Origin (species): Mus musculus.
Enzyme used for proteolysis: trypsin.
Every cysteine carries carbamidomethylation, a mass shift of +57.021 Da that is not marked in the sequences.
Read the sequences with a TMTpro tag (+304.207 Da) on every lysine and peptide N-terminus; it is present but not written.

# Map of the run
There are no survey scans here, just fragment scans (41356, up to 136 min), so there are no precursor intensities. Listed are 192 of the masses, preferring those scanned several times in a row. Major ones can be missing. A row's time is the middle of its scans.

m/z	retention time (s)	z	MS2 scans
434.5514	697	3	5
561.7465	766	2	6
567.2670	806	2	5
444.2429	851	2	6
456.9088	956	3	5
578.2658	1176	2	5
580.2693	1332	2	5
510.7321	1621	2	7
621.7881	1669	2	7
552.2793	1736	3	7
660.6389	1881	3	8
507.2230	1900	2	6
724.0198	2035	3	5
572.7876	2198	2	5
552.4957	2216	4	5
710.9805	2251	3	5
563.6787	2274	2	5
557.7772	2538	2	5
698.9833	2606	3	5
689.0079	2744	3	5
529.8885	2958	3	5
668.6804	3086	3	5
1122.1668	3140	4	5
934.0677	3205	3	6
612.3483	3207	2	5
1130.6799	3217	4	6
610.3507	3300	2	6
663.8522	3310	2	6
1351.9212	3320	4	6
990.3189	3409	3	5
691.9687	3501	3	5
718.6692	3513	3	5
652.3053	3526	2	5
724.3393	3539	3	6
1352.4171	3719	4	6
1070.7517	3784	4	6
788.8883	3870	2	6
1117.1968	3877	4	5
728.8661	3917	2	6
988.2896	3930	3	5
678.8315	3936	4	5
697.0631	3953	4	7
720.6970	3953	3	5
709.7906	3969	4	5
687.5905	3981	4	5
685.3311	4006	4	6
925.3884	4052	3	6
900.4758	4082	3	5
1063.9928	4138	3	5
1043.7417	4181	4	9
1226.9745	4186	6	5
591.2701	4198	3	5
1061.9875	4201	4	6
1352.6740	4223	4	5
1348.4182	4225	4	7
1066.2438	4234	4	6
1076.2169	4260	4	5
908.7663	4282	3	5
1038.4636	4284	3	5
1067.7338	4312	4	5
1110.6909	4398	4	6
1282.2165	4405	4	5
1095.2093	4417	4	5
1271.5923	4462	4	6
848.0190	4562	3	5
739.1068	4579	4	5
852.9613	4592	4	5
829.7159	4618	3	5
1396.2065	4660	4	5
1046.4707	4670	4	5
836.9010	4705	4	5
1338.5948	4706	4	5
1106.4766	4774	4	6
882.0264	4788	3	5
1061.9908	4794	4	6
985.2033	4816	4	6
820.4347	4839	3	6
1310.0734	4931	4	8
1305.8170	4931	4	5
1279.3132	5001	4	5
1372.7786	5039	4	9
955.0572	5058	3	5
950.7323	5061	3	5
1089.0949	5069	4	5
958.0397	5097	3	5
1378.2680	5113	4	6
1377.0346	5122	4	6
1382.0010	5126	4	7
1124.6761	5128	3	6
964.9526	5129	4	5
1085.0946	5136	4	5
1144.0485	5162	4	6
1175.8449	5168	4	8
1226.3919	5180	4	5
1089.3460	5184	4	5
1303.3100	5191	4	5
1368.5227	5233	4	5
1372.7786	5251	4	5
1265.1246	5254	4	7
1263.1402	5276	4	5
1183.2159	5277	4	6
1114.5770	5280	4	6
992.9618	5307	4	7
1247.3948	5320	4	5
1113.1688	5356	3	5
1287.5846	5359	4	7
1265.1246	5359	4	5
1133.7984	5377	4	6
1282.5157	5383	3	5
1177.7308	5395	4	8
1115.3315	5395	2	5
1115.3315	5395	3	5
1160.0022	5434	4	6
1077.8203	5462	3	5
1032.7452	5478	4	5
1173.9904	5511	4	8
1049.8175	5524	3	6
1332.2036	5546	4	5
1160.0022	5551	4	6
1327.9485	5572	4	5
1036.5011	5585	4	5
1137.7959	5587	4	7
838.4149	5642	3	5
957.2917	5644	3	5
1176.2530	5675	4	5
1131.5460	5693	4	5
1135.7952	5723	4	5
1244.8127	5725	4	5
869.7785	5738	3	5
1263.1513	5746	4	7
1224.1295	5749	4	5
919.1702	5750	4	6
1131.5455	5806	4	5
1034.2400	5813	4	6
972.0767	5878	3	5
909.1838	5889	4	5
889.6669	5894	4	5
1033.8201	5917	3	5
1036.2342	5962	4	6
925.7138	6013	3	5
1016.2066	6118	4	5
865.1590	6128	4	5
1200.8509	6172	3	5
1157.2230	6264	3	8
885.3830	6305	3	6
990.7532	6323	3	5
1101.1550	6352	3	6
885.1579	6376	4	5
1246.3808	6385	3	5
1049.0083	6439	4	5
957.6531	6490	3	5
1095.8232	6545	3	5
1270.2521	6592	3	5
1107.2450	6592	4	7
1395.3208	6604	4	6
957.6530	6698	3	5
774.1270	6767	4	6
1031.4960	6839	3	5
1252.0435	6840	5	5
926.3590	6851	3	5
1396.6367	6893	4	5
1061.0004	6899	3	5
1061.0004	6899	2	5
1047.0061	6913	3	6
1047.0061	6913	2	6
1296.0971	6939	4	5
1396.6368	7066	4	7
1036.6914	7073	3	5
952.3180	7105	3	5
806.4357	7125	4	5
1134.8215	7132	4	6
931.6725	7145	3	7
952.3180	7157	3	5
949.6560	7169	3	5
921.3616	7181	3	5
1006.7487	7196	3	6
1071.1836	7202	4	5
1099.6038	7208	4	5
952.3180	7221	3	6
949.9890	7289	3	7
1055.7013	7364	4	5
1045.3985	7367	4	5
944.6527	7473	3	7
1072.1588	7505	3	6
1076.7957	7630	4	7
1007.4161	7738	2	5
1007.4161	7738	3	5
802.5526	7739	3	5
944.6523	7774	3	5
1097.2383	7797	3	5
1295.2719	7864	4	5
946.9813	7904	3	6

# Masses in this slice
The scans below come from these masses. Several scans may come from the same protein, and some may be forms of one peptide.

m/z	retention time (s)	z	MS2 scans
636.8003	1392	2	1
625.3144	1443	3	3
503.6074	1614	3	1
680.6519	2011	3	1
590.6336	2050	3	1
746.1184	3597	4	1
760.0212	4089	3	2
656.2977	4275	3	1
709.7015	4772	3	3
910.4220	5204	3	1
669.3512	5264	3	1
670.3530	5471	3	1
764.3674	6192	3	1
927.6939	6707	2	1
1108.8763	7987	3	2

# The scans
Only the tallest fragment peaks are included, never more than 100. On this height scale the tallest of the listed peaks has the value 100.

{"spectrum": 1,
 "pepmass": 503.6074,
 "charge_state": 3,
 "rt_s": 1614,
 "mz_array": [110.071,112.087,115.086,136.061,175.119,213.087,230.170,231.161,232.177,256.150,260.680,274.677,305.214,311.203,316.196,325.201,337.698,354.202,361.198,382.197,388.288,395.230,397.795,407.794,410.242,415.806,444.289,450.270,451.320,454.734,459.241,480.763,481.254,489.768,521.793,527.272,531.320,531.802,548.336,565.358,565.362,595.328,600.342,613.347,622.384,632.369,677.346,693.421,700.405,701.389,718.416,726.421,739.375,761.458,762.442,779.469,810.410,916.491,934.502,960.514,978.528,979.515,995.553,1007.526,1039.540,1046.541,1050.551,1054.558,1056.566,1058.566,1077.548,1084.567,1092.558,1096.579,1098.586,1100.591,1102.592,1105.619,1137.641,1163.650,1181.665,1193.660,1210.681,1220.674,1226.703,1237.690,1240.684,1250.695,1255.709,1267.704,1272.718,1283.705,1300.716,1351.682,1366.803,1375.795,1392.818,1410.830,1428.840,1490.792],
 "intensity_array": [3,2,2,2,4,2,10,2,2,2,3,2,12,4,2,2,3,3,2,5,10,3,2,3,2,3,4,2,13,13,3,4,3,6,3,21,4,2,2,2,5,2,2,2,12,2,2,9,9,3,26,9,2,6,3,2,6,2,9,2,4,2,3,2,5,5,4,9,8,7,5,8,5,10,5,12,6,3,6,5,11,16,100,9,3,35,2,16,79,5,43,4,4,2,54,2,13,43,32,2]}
Potential peptides:
* RSTS[Phospho]AGNK 80%
* RST[Phospho]SAGNK 10%
Localization is not certain.
From: Cytospin-A (Specc1l, Q2KN98)
Ions assigned (top candidate):
- 451.320: y1
- 565.362: y2
- 622.384: y3
- 693.421: y4
- 231.161: b1^2
- 274.677: b2^2
- 325.201: b3^2
- 548.336: y2-NH3
- 762.442: y5-H3PO4
- 531.320: b2-NH3
- 632.369: b3-NH3
- 316.196: b3-H2O^2
- 718.416: b4-H3PO4
- 395.230: b5-H3PO4^2
- 960.514: b7-H3PO4
- 480.763: b7-H3PO4^2
- 112.087: R-NH3 immonium
- 305.214: cleaved tag

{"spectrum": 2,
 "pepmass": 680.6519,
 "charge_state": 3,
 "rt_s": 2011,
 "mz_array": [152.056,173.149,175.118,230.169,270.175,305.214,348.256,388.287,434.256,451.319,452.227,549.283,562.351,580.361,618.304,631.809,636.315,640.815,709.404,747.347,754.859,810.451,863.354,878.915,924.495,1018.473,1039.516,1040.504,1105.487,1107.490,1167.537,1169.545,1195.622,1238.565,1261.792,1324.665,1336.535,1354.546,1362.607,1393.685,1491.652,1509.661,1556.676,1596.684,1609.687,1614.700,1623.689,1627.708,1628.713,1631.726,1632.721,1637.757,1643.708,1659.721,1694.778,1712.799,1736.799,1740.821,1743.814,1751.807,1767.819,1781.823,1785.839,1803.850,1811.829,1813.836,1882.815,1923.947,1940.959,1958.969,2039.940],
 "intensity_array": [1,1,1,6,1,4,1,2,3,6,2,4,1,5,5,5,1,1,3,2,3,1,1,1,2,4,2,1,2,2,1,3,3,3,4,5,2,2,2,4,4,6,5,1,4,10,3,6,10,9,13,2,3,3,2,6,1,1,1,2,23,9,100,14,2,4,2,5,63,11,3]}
Potential peptides:
* EDS[Phospho]ERDNTEEK 90%
From: WW domain-binding protein 11 (Wbp11, Q923D5)
Ions assigned:
- 451.319: y1
- 580.361: y2
- 709.404: y3
- 810.451: y4
- 924.495: y5
- 1039.516: y6
- 1195.622: y7
- 1324.665: y8
- 1491.652: y9
- 434.256: b1
- 549.283: b2
- 562.351: y2-H2O
- 1393.685: y9-H3PO4
- 754.859: y10-H3PO4^2
- 618.304: b3-H3PO4
- 747.347: b4-H3PO4
- 452.227: b5-H3PO4^2
- 1018.473: b6-H3PO4
- 1362.607: b9-H3PO4
- 2039.940: prec
- 305.214: cleaved tag

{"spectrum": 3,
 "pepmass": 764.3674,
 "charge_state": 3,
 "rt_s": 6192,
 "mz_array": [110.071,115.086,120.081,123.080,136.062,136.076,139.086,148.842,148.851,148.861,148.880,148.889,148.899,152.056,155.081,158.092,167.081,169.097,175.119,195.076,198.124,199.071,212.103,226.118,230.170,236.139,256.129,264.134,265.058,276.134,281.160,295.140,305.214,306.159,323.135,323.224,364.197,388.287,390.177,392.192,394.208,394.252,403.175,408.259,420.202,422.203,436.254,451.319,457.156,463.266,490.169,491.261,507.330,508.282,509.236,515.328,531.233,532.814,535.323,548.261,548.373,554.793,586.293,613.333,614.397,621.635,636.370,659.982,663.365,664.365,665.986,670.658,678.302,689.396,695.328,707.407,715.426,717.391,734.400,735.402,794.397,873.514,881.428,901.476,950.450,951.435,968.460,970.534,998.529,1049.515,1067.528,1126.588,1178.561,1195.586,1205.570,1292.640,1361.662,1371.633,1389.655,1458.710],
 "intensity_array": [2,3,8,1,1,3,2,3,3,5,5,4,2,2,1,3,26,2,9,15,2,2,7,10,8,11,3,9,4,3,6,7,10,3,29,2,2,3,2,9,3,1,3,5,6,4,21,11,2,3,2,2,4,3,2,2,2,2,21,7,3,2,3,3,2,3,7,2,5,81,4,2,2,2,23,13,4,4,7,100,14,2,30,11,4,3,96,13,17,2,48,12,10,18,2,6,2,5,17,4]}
Potential peptides:
* MVEAPS[Phospho]PQVSSVFQNMR 99%
From: DNA helicase B (Helb, Q6NVF4)
Ions assigned:
- 175.119: y1
- 306.159: y2
- 420.202: y3
- 548.261: y4
- 695.328: y5
- 794.397: y6
- 881.428: y7
- 968.460: y8
- 1067.528: y9
- 1195.586: y10
- 1292.640: y11
- 436.254: b1
- 535.323: b2
- 664.365: b3
- 735.402: b4
- 158.092: y1-NH3
- 403.175: y3-NH3
- 531.233: y4-NH3
- 678.302: y5-NH3
- 950.450: y8-H2O
- 951.435: y8-NH3
- 1049.515: y9-H2O
- 1178.561: y10-NH3
- 1361.662: y12-H3PO4
- 1458.710: y13-H3PO4
- 717.391: b4-H2O
- 901.476: b6-H3PO4
- 998.529: b7-H3PO4
- 1126.588: b8-H3PO4
- 408.259: a1
- 507.330: a2
- 636.370: a3
- 707.407: a4
- 169.097: int AP
- 198.124: int PQ-CO
- 226.118: int PQ
- 265.058: int PS[Phospho]
- 276.134: int FQ
- 390.177: int FQN
- 490.169: int PS[Phospho]PQ
- 120.081: F immonium
- 305.214: cleaved tag

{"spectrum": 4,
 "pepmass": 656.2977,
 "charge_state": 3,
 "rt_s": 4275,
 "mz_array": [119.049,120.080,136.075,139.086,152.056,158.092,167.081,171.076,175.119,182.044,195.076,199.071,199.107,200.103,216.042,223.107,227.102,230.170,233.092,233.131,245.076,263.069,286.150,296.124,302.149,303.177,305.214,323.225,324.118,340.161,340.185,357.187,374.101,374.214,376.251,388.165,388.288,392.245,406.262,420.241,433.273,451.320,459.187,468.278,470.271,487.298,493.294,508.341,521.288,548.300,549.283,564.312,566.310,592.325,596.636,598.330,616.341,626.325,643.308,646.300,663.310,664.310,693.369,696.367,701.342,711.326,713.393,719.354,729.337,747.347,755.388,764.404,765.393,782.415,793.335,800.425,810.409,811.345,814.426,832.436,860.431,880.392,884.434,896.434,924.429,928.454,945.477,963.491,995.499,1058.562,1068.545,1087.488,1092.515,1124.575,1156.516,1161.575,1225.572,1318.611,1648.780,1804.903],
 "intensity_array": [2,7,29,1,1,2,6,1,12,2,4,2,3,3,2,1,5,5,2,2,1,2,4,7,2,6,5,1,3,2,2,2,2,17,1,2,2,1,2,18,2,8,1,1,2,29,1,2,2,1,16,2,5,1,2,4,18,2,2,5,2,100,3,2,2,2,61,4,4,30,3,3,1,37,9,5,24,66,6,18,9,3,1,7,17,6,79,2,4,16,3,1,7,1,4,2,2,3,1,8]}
Potential peptides:
* DEDM[Oxidation]LYS[Phospho]PELAQR 99%
From: WW domain-binding protein 11 (Wbp11, Q923D5)
Ions assigned:
- 175.119: y1
- 303.177: y2
- 374.214: y3
- 487.298: y4
- 616.341: y5
- 713.393: y6
- 880.392: y7
- 420.241: b1
- 549.283: b2
- 664.310: b3
- 811.345: b4
- 924.429: b5
- 1087.488: b6
- 158.092: y1-NH3
- 286.150: y2-NH3
- 357.187: y3-NH3
- 470.271: y4-NH3
- 598.330: y5-H2O
- 696.367: y6-NH3
- 782.415: y7-H3PO4
- 945.477: y8-H3PO4
- 1058.562: y9-H3PO4
- 646.300: b3-H2O
- 747.347: b4-CH4SO
- 793.335: b4-H2O
- 860.431: b5-CH4SO
- 1156.516: b7-H3PO4
- 392.245: a1
- 521.288: a2
- 896.434: a5
- 199.107: int PE-CO
- 200.103: int AQ
- 227.102: int PE
- 245.076: int ED
- 263.069: int DM[Oxidation]
- 340.185: int PEL
- 136.075: Y immonium
- 305.214: cleaved tag

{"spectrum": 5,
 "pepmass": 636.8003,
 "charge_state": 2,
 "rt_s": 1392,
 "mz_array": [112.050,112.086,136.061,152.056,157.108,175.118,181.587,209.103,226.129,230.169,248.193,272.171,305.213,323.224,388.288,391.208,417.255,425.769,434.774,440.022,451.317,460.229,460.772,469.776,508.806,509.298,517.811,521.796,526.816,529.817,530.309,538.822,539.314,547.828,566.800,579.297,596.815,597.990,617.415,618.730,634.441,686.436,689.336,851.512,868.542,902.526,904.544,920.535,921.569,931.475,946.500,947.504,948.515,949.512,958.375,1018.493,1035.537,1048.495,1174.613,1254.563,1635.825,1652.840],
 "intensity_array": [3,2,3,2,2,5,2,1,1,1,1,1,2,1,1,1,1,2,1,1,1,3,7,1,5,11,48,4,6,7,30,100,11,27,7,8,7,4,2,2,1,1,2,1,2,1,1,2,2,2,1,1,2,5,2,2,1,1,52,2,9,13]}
Potential peptides: not identified

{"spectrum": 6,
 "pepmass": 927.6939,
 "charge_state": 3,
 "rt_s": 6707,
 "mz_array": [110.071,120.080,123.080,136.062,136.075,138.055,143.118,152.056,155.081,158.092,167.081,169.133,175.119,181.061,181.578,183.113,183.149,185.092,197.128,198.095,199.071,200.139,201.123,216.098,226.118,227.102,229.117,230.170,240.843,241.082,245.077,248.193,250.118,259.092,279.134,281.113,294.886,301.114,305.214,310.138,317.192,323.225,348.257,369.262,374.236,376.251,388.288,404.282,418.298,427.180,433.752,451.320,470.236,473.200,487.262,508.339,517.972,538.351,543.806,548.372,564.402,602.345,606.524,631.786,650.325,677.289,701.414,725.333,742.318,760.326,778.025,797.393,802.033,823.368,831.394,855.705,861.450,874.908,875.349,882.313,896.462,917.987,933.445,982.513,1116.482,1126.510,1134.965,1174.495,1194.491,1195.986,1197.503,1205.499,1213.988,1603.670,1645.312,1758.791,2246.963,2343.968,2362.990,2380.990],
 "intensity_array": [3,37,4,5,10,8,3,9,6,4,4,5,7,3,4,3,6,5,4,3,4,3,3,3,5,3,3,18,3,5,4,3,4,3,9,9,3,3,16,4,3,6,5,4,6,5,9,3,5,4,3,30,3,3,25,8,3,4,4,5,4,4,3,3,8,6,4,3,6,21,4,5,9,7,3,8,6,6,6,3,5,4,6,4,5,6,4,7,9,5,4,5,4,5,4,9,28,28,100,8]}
Potential peptides: no peptide assigned

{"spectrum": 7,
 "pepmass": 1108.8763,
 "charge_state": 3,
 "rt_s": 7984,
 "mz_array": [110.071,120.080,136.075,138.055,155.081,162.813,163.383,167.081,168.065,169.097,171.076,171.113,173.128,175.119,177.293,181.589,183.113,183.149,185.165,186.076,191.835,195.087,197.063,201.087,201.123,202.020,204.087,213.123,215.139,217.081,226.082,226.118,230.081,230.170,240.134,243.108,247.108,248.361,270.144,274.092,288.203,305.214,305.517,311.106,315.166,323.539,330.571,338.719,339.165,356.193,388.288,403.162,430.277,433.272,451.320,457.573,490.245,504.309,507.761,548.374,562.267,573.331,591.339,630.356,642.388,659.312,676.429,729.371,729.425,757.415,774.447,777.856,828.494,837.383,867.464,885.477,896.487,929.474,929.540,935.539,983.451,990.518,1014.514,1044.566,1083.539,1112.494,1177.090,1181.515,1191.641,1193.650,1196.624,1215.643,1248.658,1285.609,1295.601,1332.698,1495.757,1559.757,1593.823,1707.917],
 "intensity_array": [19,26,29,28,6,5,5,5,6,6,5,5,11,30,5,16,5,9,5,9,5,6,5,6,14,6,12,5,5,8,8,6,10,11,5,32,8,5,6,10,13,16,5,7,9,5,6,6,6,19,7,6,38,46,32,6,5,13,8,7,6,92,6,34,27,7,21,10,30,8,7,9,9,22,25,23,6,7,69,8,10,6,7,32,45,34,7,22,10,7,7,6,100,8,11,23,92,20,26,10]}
Potential peptides:
* QAS[Phospho]PSQESINQLVYM[Oxidation]GFDTVVAEAALR 90%
* QASPS[Phospho]QESINQLVYM[Oxidation]GFDTVVAEAALR 5%
Localization is not certain.
From: NEDD8 ultimate buster 1 (Nub1, P54729)
Ions assigned (top candidate):
- 175.119: y1
- 288.203: y2
- 430.277: y4
- 630.356: y6
- 729.425: y7
- 828.494: y8
- 929.540: y9
- 1044.566: y10
- 1191.641: y11
- 1248.658: y12
- 433.272: b1
- 504.309: b2
- 983.451: b6
- 1112.494: b7
- 1593.823: y15-CH4SO
- 573.331: b3-H3PO4
- 757.415: b5-H3PO4
- 837.383: b5-H2O
- 885.477: b6-H3PO4
- 1014.514: b7-H3PO4
- 1181.515: b8-H2O
- 171.113: int VA
- 173.128: int SI-CO
- 183.113: int SI-H2O
- 201.087: int AE
- 201.123: int SI
- 217.081: int ES
- 243.108: int NQ
- 311.106: int YM[Oxidation]
- 315.166: int SIN
- 356.193: int INQ
- 120.080: F immonium
- 136.075: Y immonium
- 305.214: cleaved tag

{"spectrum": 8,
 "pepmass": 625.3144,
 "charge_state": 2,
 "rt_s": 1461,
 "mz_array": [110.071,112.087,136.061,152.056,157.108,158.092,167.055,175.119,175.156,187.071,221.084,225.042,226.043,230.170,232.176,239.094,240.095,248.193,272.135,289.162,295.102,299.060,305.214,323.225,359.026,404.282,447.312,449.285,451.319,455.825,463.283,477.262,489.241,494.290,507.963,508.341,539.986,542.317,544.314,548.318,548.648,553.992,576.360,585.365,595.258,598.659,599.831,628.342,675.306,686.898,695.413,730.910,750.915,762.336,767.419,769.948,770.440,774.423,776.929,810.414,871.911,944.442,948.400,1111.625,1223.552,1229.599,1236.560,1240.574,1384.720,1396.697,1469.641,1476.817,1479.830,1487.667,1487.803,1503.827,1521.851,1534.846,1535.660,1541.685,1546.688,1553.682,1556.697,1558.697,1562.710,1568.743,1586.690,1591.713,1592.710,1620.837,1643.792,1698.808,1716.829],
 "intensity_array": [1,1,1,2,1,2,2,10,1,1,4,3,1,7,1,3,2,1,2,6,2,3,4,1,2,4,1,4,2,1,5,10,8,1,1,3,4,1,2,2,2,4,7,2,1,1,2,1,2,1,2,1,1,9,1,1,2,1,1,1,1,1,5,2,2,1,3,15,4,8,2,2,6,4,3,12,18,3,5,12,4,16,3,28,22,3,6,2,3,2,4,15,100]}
Potential peptides: none found

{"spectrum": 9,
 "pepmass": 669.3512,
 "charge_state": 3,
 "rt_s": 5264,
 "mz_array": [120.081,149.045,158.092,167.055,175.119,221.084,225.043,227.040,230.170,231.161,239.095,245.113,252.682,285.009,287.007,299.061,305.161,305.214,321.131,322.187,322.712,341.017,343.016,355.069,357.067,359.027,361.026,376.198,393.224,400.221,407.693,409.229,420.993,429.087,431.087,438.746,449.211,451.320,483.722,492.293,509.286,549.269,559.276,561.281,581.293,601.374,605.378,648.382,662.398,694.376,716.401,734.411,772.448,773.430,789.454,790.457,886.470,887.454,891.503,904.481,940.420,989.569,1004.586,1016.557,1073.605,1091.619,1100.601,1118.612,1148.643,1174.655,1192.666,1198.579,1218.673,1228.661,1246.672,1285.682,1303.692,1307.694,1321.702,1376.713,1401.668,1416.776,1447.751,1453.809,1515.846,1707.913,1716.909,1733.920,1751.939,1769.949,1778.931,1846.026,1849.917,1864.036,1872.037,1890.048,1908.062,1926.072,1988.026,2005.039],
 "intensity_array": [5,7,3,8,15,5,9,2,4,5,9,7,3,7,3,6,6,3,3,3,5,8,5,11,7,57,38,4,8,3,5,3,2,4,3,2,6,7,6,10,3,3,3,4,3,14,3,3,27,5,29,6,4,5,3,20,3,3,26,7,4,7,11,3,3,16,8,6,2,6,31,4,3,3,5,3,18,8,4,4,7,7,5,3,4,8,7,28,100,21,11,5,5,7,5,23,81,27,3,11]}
Potential peptides:
* RAS[Phospho]DTSLTQGIVAFR 95%
From: Serine/threonine-protein kinase SIK2 (Sik2, Q8CFH6)
Ions assigned:
- 175.119: y1
- 322.187: y2
- 393.224: y3
- 492.293: y4
- 605.378: y5
- 662.398: y6
- 790.457: y7
- 891.503: y8
- 1004.586: y9
- 1091.619: y10
- 1192.666: y11
- 1307.694: y12
- 231.161: b1^2
- 407.693: b4^2
- 1401.668: b10
- 158.092: y1-NH3
- 305.161: y2-NH3
- 376.198: y3-NH3
- 773.430: y7-NH3
- 1073.605: y10-H2O
- 1174.655: y11-H2O
- 1376.713: y13-H3PO4
- 1447.751: y14-H3PO4
- 601.374: b3-H3PO4
- 716.401: b4-H3PO4
- 409.229: b5-H3PO4^2
- 449.211: b5-H2O^2
- 904.481: b6-H3PO4
- 509.286: b7-H3PO4^2
- 549.269: b7-H2O^2
- 1118.612: b8-H3PO4
- 1198.579: b8-H2O
- 1246.672: b9-H3PO4
- 1303.692: b10-H3PO4
- 1416.776: b11-H3PO4
- 1515.846: b12-H3PO4
- 400.221: int LTQG
- 120.081: F immonium
- 305.214: cleaved tag

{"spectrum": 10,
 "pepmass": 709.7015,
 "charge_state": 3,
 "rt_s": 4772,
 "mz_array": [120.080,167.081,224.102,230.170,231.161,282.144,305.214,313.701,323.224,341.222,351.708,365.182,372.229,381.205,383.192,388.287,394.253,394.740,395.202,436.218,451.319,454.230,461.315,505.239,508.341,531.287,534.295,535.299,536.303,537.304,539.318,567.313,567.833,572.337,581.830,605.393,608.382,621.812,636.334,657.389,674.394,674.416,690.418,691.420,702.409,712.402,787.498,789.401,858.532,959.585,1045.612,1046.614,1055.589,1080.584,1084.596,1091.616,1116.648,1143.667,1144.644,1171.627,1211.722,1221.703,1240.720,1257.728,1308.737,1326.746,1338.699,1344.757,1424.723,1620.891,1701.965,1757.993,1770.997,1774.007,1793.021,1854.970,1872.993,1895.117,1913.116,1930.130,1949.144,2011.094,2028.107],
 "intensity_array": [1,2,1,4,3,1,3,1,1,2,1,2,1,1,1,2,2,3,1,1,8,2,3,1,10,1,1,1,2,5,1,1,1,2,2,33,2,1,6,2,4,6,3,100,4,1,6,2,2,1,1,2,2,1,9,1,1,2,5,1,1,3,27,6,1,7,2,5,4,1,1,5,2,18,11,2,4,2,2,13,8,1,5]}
Potential peptides:
* RFT[Phospho]PPSTALS[Phospho]PGK 99%
From: Runt-related transcription factor 1 (Runx1, Q03347)
Ions assigned:
- 451.319: y1
- 508.341: y2
- 605.393: y3
- 1338.699: y10
- 461.315: b1
- 231.161: b1^2
- 608.382: b2
- 789.401: b3
- 395.202: b3^2
- 621.812: b8^2
- 674.416: y4-H3PO4
- 787.498: y5-H3PO4
- 394.253: y5-H3PO4^2
- 858.532: y6-H3PO4
- 959.585: y7-H3PO4
- 1046.614: y8-H3PO4
- 1143.667: y9-H3PO4
- 572.337: y9-H3PO4^2
- 1240.720: y10-H3PO4
- 691.420: b3-H3PO4
- 394.740: b4-H3PO4^2
- 537.304: b7-H3PO4^2
- 1144.644: b8-H3PO4
- 1257.728: b9-H3PO4
- 1424.723: b10-H3PO4
- 282.144: int PPS
- 383.192: int PPST
- 454.230: int PPSTA
- 567.313: int PPSTAL
- 120.080: F immonium
- 305.214: cleaved tag

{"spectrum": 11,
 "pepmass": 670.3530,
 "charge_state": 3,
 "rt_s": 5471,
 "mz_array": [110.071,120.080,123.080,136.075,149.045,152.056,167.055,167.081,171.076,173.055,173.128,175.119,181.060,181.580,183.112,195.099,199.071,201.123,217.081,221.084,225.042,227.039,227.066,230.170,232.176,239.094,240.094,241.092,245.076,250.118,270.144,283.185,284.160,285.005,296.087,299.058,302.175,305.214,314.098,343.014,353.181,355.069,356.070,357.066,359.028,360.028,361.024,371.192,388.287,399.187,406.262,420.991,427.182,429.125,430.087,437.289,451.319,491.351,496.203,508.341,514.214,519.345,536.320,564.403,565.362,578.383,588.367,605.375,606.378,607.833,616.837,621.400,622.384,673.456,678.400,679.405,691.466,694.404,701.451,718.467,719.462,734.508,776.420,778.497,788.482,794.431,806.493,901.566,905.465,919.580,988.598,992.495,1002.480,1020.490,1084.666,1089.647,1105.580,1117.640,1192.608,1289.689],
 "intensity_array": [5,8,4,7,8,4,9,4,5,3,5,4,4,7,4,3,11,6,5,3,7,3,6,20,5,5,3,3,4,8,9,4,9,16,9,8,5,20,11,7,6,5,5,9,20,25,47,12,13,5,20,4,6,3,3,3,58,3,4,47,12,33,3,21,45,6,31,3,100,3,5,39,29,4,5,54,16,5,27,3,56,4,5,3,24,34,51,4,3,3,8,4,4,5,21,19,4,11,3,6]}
Potential peptides:
* TLSISLS[Phospho]EDGGGGK 99%
From: Protein ITPRID2 (Itprid2, Q922B9)
Ions assigned:
- 451.319: y1
- 508.341: y2
- 565.362: y3
- 283.185: y3^2
- 622.384: y4
- 679.405: y5
- 794.431: y6
- 406.262: b1
- 519.345: b2
- 606.378: b3
- 719.462: b4
- 806.493: b5
- 919.580: b6
- 776.420: y6-H2O
- 905.465: y7-H2O
- 992.495: y8-H3PO4
- 1105.580: y9-H3PO4
- 1192.608: y10-H3PO4
- 588.367: b3-H2O
- 701.451: b4-H2O
- 788.482: b5-H2O
- 901.566: b6-H2O
- 988.598: b7-H3PO4
- 1117.640: b8-H3PO4
- 1289.689: b10-H3PO4
- 491.351: a2
- 578.383: a3
- 691.466: a4
- 778.497: a5
- 173.055: int DG
- 173.128: int LS-CO
- 183.112: int LS-H2O
- 201.123: int LS
- 217.081: int ED-CO
- 227.066: int ED-H2O
- 245.076: int ED
- 305.214: cleaved tag

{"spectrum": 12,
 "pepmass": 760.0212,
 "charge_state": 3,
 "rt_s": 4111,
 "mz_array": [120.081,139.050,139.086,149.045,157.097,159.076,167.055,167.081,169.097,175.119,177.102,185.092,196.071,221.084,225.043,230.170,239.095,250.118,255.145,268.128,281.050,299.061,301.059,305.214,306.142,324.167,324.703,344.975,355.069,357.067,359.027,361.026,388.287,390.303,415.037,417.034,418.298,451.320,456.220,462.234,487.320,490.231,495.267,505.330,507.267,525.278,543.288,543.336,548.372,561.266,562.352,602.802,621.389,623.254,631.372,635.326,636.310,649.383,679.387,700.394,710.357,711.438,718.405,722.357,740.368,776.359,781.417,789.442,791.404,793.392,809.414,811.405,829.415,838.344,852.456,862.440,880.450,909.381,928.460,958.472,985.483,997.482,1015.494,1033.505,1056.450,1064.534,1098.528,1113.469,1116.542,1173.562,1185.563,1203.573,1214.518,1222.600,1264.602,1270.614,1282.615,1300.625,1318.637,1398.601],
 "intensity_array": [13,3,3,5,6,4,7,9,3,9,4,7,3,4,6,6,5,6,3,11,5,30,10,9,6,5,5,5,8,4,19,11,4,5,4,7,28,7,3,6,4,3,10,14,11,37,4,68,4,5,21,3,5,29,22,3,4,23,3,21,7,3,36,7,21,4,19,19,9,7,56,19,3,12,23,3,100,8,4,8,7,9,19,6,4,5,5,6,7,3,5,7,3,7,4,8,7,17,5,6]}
Potential peptides:
* LSGSCAPSTGFASQPSS[Phospho]PR 75%
* LSGSCAPSTGFASQPS[Phospho]SPR 25%
Localization is not certain.
From: DNA helicase B (Helb, Q6NVF4)
Ions assigned (top candidate):
- 175.119: y1
- 623.254: y5
- 838.344: y7
- 909.381: y8
- 1056.450: y9
- 1113.469: y10
- 1214.518: y11
- 1398.601: y13
- 418.298: b1
- 505.330: b2
- 562.352: b3
- 649.383: b4
- 809.414: b5
- 880.450: b6
- 1064.534: b8
- 1222.600: b10
- 255.145: y2-NH3
- 525.278: y5-H3PO4
- 740.368: y7-H3PO4
- 811.405: y8-H3PO4
- 958.472: y9-H3PO4
- 1015.494: y10-H3PO4
- 1116.542: y11-H3PO4
- 1203.573: y12-H3PO4
- 1300.625: y13-H3PO4
- 487.320: b2-H2O
- 631.372: b4-H2O
- 791.404: b5-H2O
- 862.440: b6-H2O
- 390.303: a1
- 621.389: a4
- 781.417: a5
- 852.456: a6
- 157.097: int PS-CO
- 159.076: int TG
- 167.081: int PS-H2O
- 169.097: int AP
- 185.092: int PS
- 306.142: int TGF
- 490.231: int PSTGF
- 561.266: int PSTGFA
- 120.081: F immonium
- 305.214: cleaved tag

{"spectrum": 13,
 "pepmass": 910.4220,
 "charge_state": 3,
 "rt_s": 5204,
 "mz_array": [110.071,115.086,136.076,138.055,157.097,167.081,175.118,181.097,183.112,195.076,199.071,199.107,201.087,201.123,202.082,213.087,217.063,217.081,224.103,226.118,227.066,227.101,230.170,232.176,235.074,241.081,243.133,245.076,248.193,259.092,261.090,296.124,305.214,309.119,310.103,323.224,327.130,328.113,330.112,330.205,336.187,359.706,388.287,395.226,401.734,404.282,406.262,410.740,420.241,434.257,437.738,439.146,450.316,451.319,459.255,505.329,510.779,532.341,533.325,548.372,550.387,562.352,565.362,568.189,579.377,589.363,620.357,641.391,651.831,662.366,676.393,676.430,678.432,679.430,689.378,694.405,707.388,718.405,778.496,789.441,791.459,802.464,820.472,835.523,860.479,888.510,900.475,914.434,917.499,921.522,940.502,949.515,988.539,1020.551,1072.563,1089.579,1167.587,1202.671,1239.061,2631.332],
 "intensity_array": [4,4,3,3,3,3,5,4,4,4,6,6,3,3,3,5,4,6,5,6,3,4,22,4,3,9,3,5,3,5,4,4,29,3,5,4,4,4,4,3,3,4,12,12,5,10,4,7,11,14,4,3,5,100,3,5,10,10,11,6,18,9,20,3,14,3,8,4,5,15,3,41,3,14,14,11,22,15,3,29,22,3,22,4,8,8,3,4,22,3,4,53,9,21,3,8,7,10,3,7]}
Potential peptides:
* DLSSLEAM[Oxidation]SEMEAGS[Phospho]PENK 99%
From: Terminal uridylyltransferase 7 (Tut7, Q5BLK4)
Ions assigned:
- 451.319: y1
- 565.362: y2
- 694.405: y3
- 791.459: y4
- 420.241: b1
- 533.325: b2
- 620.357: b3
- 707.388: b4
- 820.472: b5
- 949.515: b6
- 1020.551: b7
- 1167.587: b8
- 676.393: y3-H2O
- 860.479: y5-H3PO4
- 917.499: y6-H3PO4
- 459.255: y6-H3PO4^2
- 988.539: y7-H3PO4
- 689.378: b4-H2O
- 802.464: b5-H2O
- 505.329: a2
- 921.522: a6
- 183.112: int LS-H2O
- 199.071: int SE-H2O
- 199.107: int PE-CO
- 201.087: int EA
- 201.123: int LS
- 217.063: int M[Oxidation]S-H2O
- 217.081: int SE
- 227.101: int PE
- 235.074: int M[Oxidation]S
- 243.133: int LE
- 261.090: int EM
- 305.214: cleaved tag

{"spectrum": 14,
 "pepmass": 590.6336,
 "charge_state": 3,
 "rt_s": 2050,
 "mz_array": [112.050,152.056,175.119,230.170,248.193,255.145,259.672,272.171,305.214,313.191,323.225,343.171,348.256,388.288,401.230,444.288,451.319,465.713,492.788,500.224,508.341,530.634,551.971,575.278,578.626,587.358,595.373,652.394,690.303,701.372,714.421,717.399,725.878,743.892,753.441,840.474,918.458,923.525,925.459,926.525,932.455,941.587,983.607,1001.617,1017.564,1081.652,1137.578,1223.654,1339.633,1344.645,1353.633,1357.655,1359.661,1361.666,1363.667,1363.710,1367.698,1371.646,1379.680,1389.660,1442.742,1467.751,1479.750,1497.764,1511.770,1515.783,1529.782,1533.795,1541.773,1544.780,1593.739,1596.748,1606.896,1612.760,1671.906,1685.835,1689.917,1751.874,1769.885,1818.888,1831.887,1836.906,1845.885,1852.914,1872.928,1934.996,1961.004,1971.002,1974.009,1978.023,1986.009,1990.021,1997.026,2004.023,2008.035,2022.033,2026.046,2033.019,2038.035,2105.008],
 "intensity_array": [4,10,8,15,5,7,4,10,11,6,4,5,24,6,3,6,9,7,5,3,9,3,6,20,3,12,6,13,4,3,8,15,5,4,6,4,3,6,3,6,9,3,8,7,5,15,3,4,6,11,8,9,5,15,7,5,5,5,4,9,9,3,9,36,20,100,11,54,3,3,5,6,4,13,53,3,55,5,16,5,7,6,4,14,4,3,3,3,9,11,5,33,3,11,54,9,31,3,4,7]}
Potential peptides:
* GRS[Phospho]MNSTGSGK 90%
From: Protein ITPRID2 (Itprid2, Q922B9)
Ions assigned:
- 451.319: y1
- 508.341: y2
- 595.373: y3
- 652.394: y4
- 753.441: y5
- 840.474: y6
- 259.672: b2^2
- 343.171: b3^2
- 465.713: b5^2
- 587.358: b3-H3PO4
- 500.224: b6-H2O^2
- 1769.885: prec
- 305.214: cleaved tag

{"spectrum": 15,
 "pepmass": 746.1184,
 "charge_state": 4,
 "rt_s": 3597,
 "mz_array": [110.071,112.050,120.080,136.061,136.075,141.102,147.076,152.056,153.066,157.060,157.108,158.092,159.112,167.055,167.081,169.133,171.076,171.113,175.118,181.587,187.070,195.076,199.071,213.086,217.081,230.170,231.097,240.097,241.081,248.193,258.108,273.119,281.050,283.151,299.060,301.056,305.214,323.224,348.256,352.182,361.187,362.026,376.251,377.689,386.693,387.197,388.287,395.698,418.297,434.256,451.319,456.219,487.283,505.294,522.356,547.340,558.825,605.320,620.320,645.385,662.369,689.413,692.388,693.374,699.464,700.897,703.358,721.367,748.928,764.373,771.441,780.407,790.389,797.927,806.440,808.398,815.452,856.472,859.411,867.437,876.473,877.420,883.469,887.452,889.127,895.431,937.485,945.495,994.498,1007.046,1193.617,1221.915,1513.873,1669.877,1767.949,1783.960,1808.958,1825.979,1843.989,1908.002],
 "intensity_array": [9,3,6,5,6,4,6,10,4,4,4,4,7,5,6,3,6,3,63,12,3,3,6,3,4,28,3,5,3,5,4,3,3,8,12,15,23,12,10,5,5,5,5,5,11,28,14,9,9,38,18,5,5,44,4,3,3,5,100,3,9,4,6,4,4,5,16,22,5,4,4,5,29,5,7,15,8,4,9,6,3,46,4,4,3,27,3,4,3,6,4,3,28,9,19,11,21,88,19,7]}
Potential peptides:
* EADTSSVGGM[Oxidation]DIELNRKS[Phospho]PDR 99%
From: Nibrin (Nbn, Q9R207)
Ions assigned:
- 175.118: y1
- 387.197: y3
- 434.256: b1
- 505.294: b2
- 620.320: b3
- 721.367: b4
- 808.398: b5
- 895.431: b6
- 994.498: b7
- 157.108: y1-H2O
- 158.092: y1-NH3
- 273.119: y2-NH3
- 456.219: y4-H3PO4
- 700.897: y9-H3PO4^2
- 1513.873: y10-H3PO4
- 945.495: y14-H3PO4^2
- 487.283: b2-H2O
- 703.358: b4-H2O
- 790.389: b5-H2O
- 877.420: b6-H2O
- 693.374: a4
- 780.407: a5
- 867.437: a6
- 187.070: int AD
- 199.071: int DT-H2O
- 213.086: int PD
- 217.081: int DT
- 305.214: cleaved tag

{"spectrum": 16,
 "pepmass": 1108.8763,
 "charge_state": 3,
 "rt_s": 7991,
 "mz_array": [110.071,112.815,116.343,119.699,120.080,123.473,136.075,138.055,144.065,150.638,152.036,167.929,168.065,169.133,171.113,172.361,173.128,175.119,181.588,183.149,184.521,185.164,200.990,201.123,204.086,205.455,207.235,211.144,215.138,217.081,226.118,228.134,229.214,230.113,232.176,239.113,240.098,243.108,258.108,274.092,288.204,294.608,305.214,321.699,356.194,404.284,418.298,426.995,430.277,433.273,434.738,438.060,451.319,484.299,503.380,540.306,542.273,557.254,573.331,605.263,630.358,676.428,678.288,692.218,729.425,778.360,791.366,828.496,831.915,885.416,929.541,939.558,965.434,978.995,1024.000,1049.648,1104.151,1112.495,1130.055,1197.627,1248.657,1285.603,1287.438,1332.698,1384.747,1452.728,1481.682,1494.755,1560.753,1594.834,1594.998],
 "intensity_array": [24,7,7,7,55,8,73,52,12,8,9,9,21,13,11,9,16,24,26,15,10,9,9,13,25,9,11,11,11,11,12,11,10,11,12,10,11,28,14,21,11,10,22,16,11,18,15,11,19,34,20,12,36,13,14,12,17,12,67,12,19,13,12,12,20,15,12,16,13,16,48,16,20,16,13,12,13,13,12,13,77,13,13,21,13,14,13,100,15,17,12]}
The same precursor as scan 7 and at about the same time. Shared peaks include that scan's y1, y2, y4, y6, y7, y8, y9 and y12.
Potential peptides:
* QAS[Phospho]PSQESINQLVYM[Oxidation]GFDTVVAEAALR 90%
From: NEDD8 ultimate buster 1 (Nub1, P54729)
Ions assigned:
- 175.119: y1
- 288.204: y2
- 430.277: y4
- 630.358: y6
- 729.425: y7
- 828.496: y8
- 929.541: y9
- 1248.657: y12
- 433.273: b1
- 1112.495: b7
- 1494.755: y14-CH4SO
- 573.331: b3-H3PO4
- 965.434: b6-H2O
- 356.194: int INQ
- 120.080: F immonium
- 136.075: Y immonium
- 305.214: cleaved tag

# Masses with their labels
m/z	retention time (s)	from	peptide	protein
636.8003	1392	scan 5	unassigned	-
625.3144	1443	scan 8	unassigned	-
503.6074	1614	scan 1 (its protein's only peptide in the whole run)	RSTS[Phospho]AGNK (site uncertain)	Specc1l (rests on one peptide)
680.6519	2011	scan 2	EDS[Phospho]ERDNTEEK	Wbp11
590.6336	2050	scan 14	GRS[Phospho]MNSTGSGK	Itprid2
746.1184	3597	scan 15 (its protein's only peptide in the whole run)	EADTSSVGGM[Oxidation]DIELNRKS[Phospho]PDR	Nbn (rests on one peptide)
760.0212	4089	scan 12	LSGSCAPSTGFASQPSS[Phospho]PR (site uncertain)	Helb
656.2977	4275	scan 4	DEDM[Oxidation]LYS[Phospho]PELAQR	Wbp11
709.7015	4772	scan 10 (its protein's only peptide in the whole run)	RFT[Phospho]PPSTALS[Phospho]PGK	Runx1 (rests on one peptide)
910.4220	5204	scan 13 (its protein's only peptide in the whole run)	DLSSLEAM[Oxidation]SEMEAGS[Phospho]PENK	Tut7 (rests on one peptide)
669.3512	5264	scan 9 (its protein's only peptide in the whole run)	RAS[Phospho]DTSLTQGIVAFR	Sik2 (rests on one peptide)
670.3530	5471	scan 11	TLSISLS[Phospho]EDGGGGK	Itprid2
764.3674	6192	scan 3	MVEAPS[Phospho]PQVSSVFQNMR	Helb
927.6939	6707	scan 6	unassigned	-
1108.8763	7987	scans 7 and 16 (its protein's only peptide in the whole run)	QAS[Phospho]PSQESINQLVYM[Oxidation]GFDTVVAEAALR (site uncertain)	Nub1 (rests on one peptide)

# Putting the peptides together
- Scans 2 and 4: 2 peptides of WW domain-binding protein 11 (Wbp11, Q923D5). These scans cover residues 231-243 and 292-302 of its 641 residues.
- Scans 3 and 12: 2 peptides of DNA helicase B (Helb, Q6NVF4). These scans cover residues 930-948 and 1021-1037 of its 1074 residues.
- Scans 11 and 14: 2 peptides of Protein ITPRID2 (Itprid2, Q922B9). These scans cover residues 149-159 and 324-337 of its 1252 residues.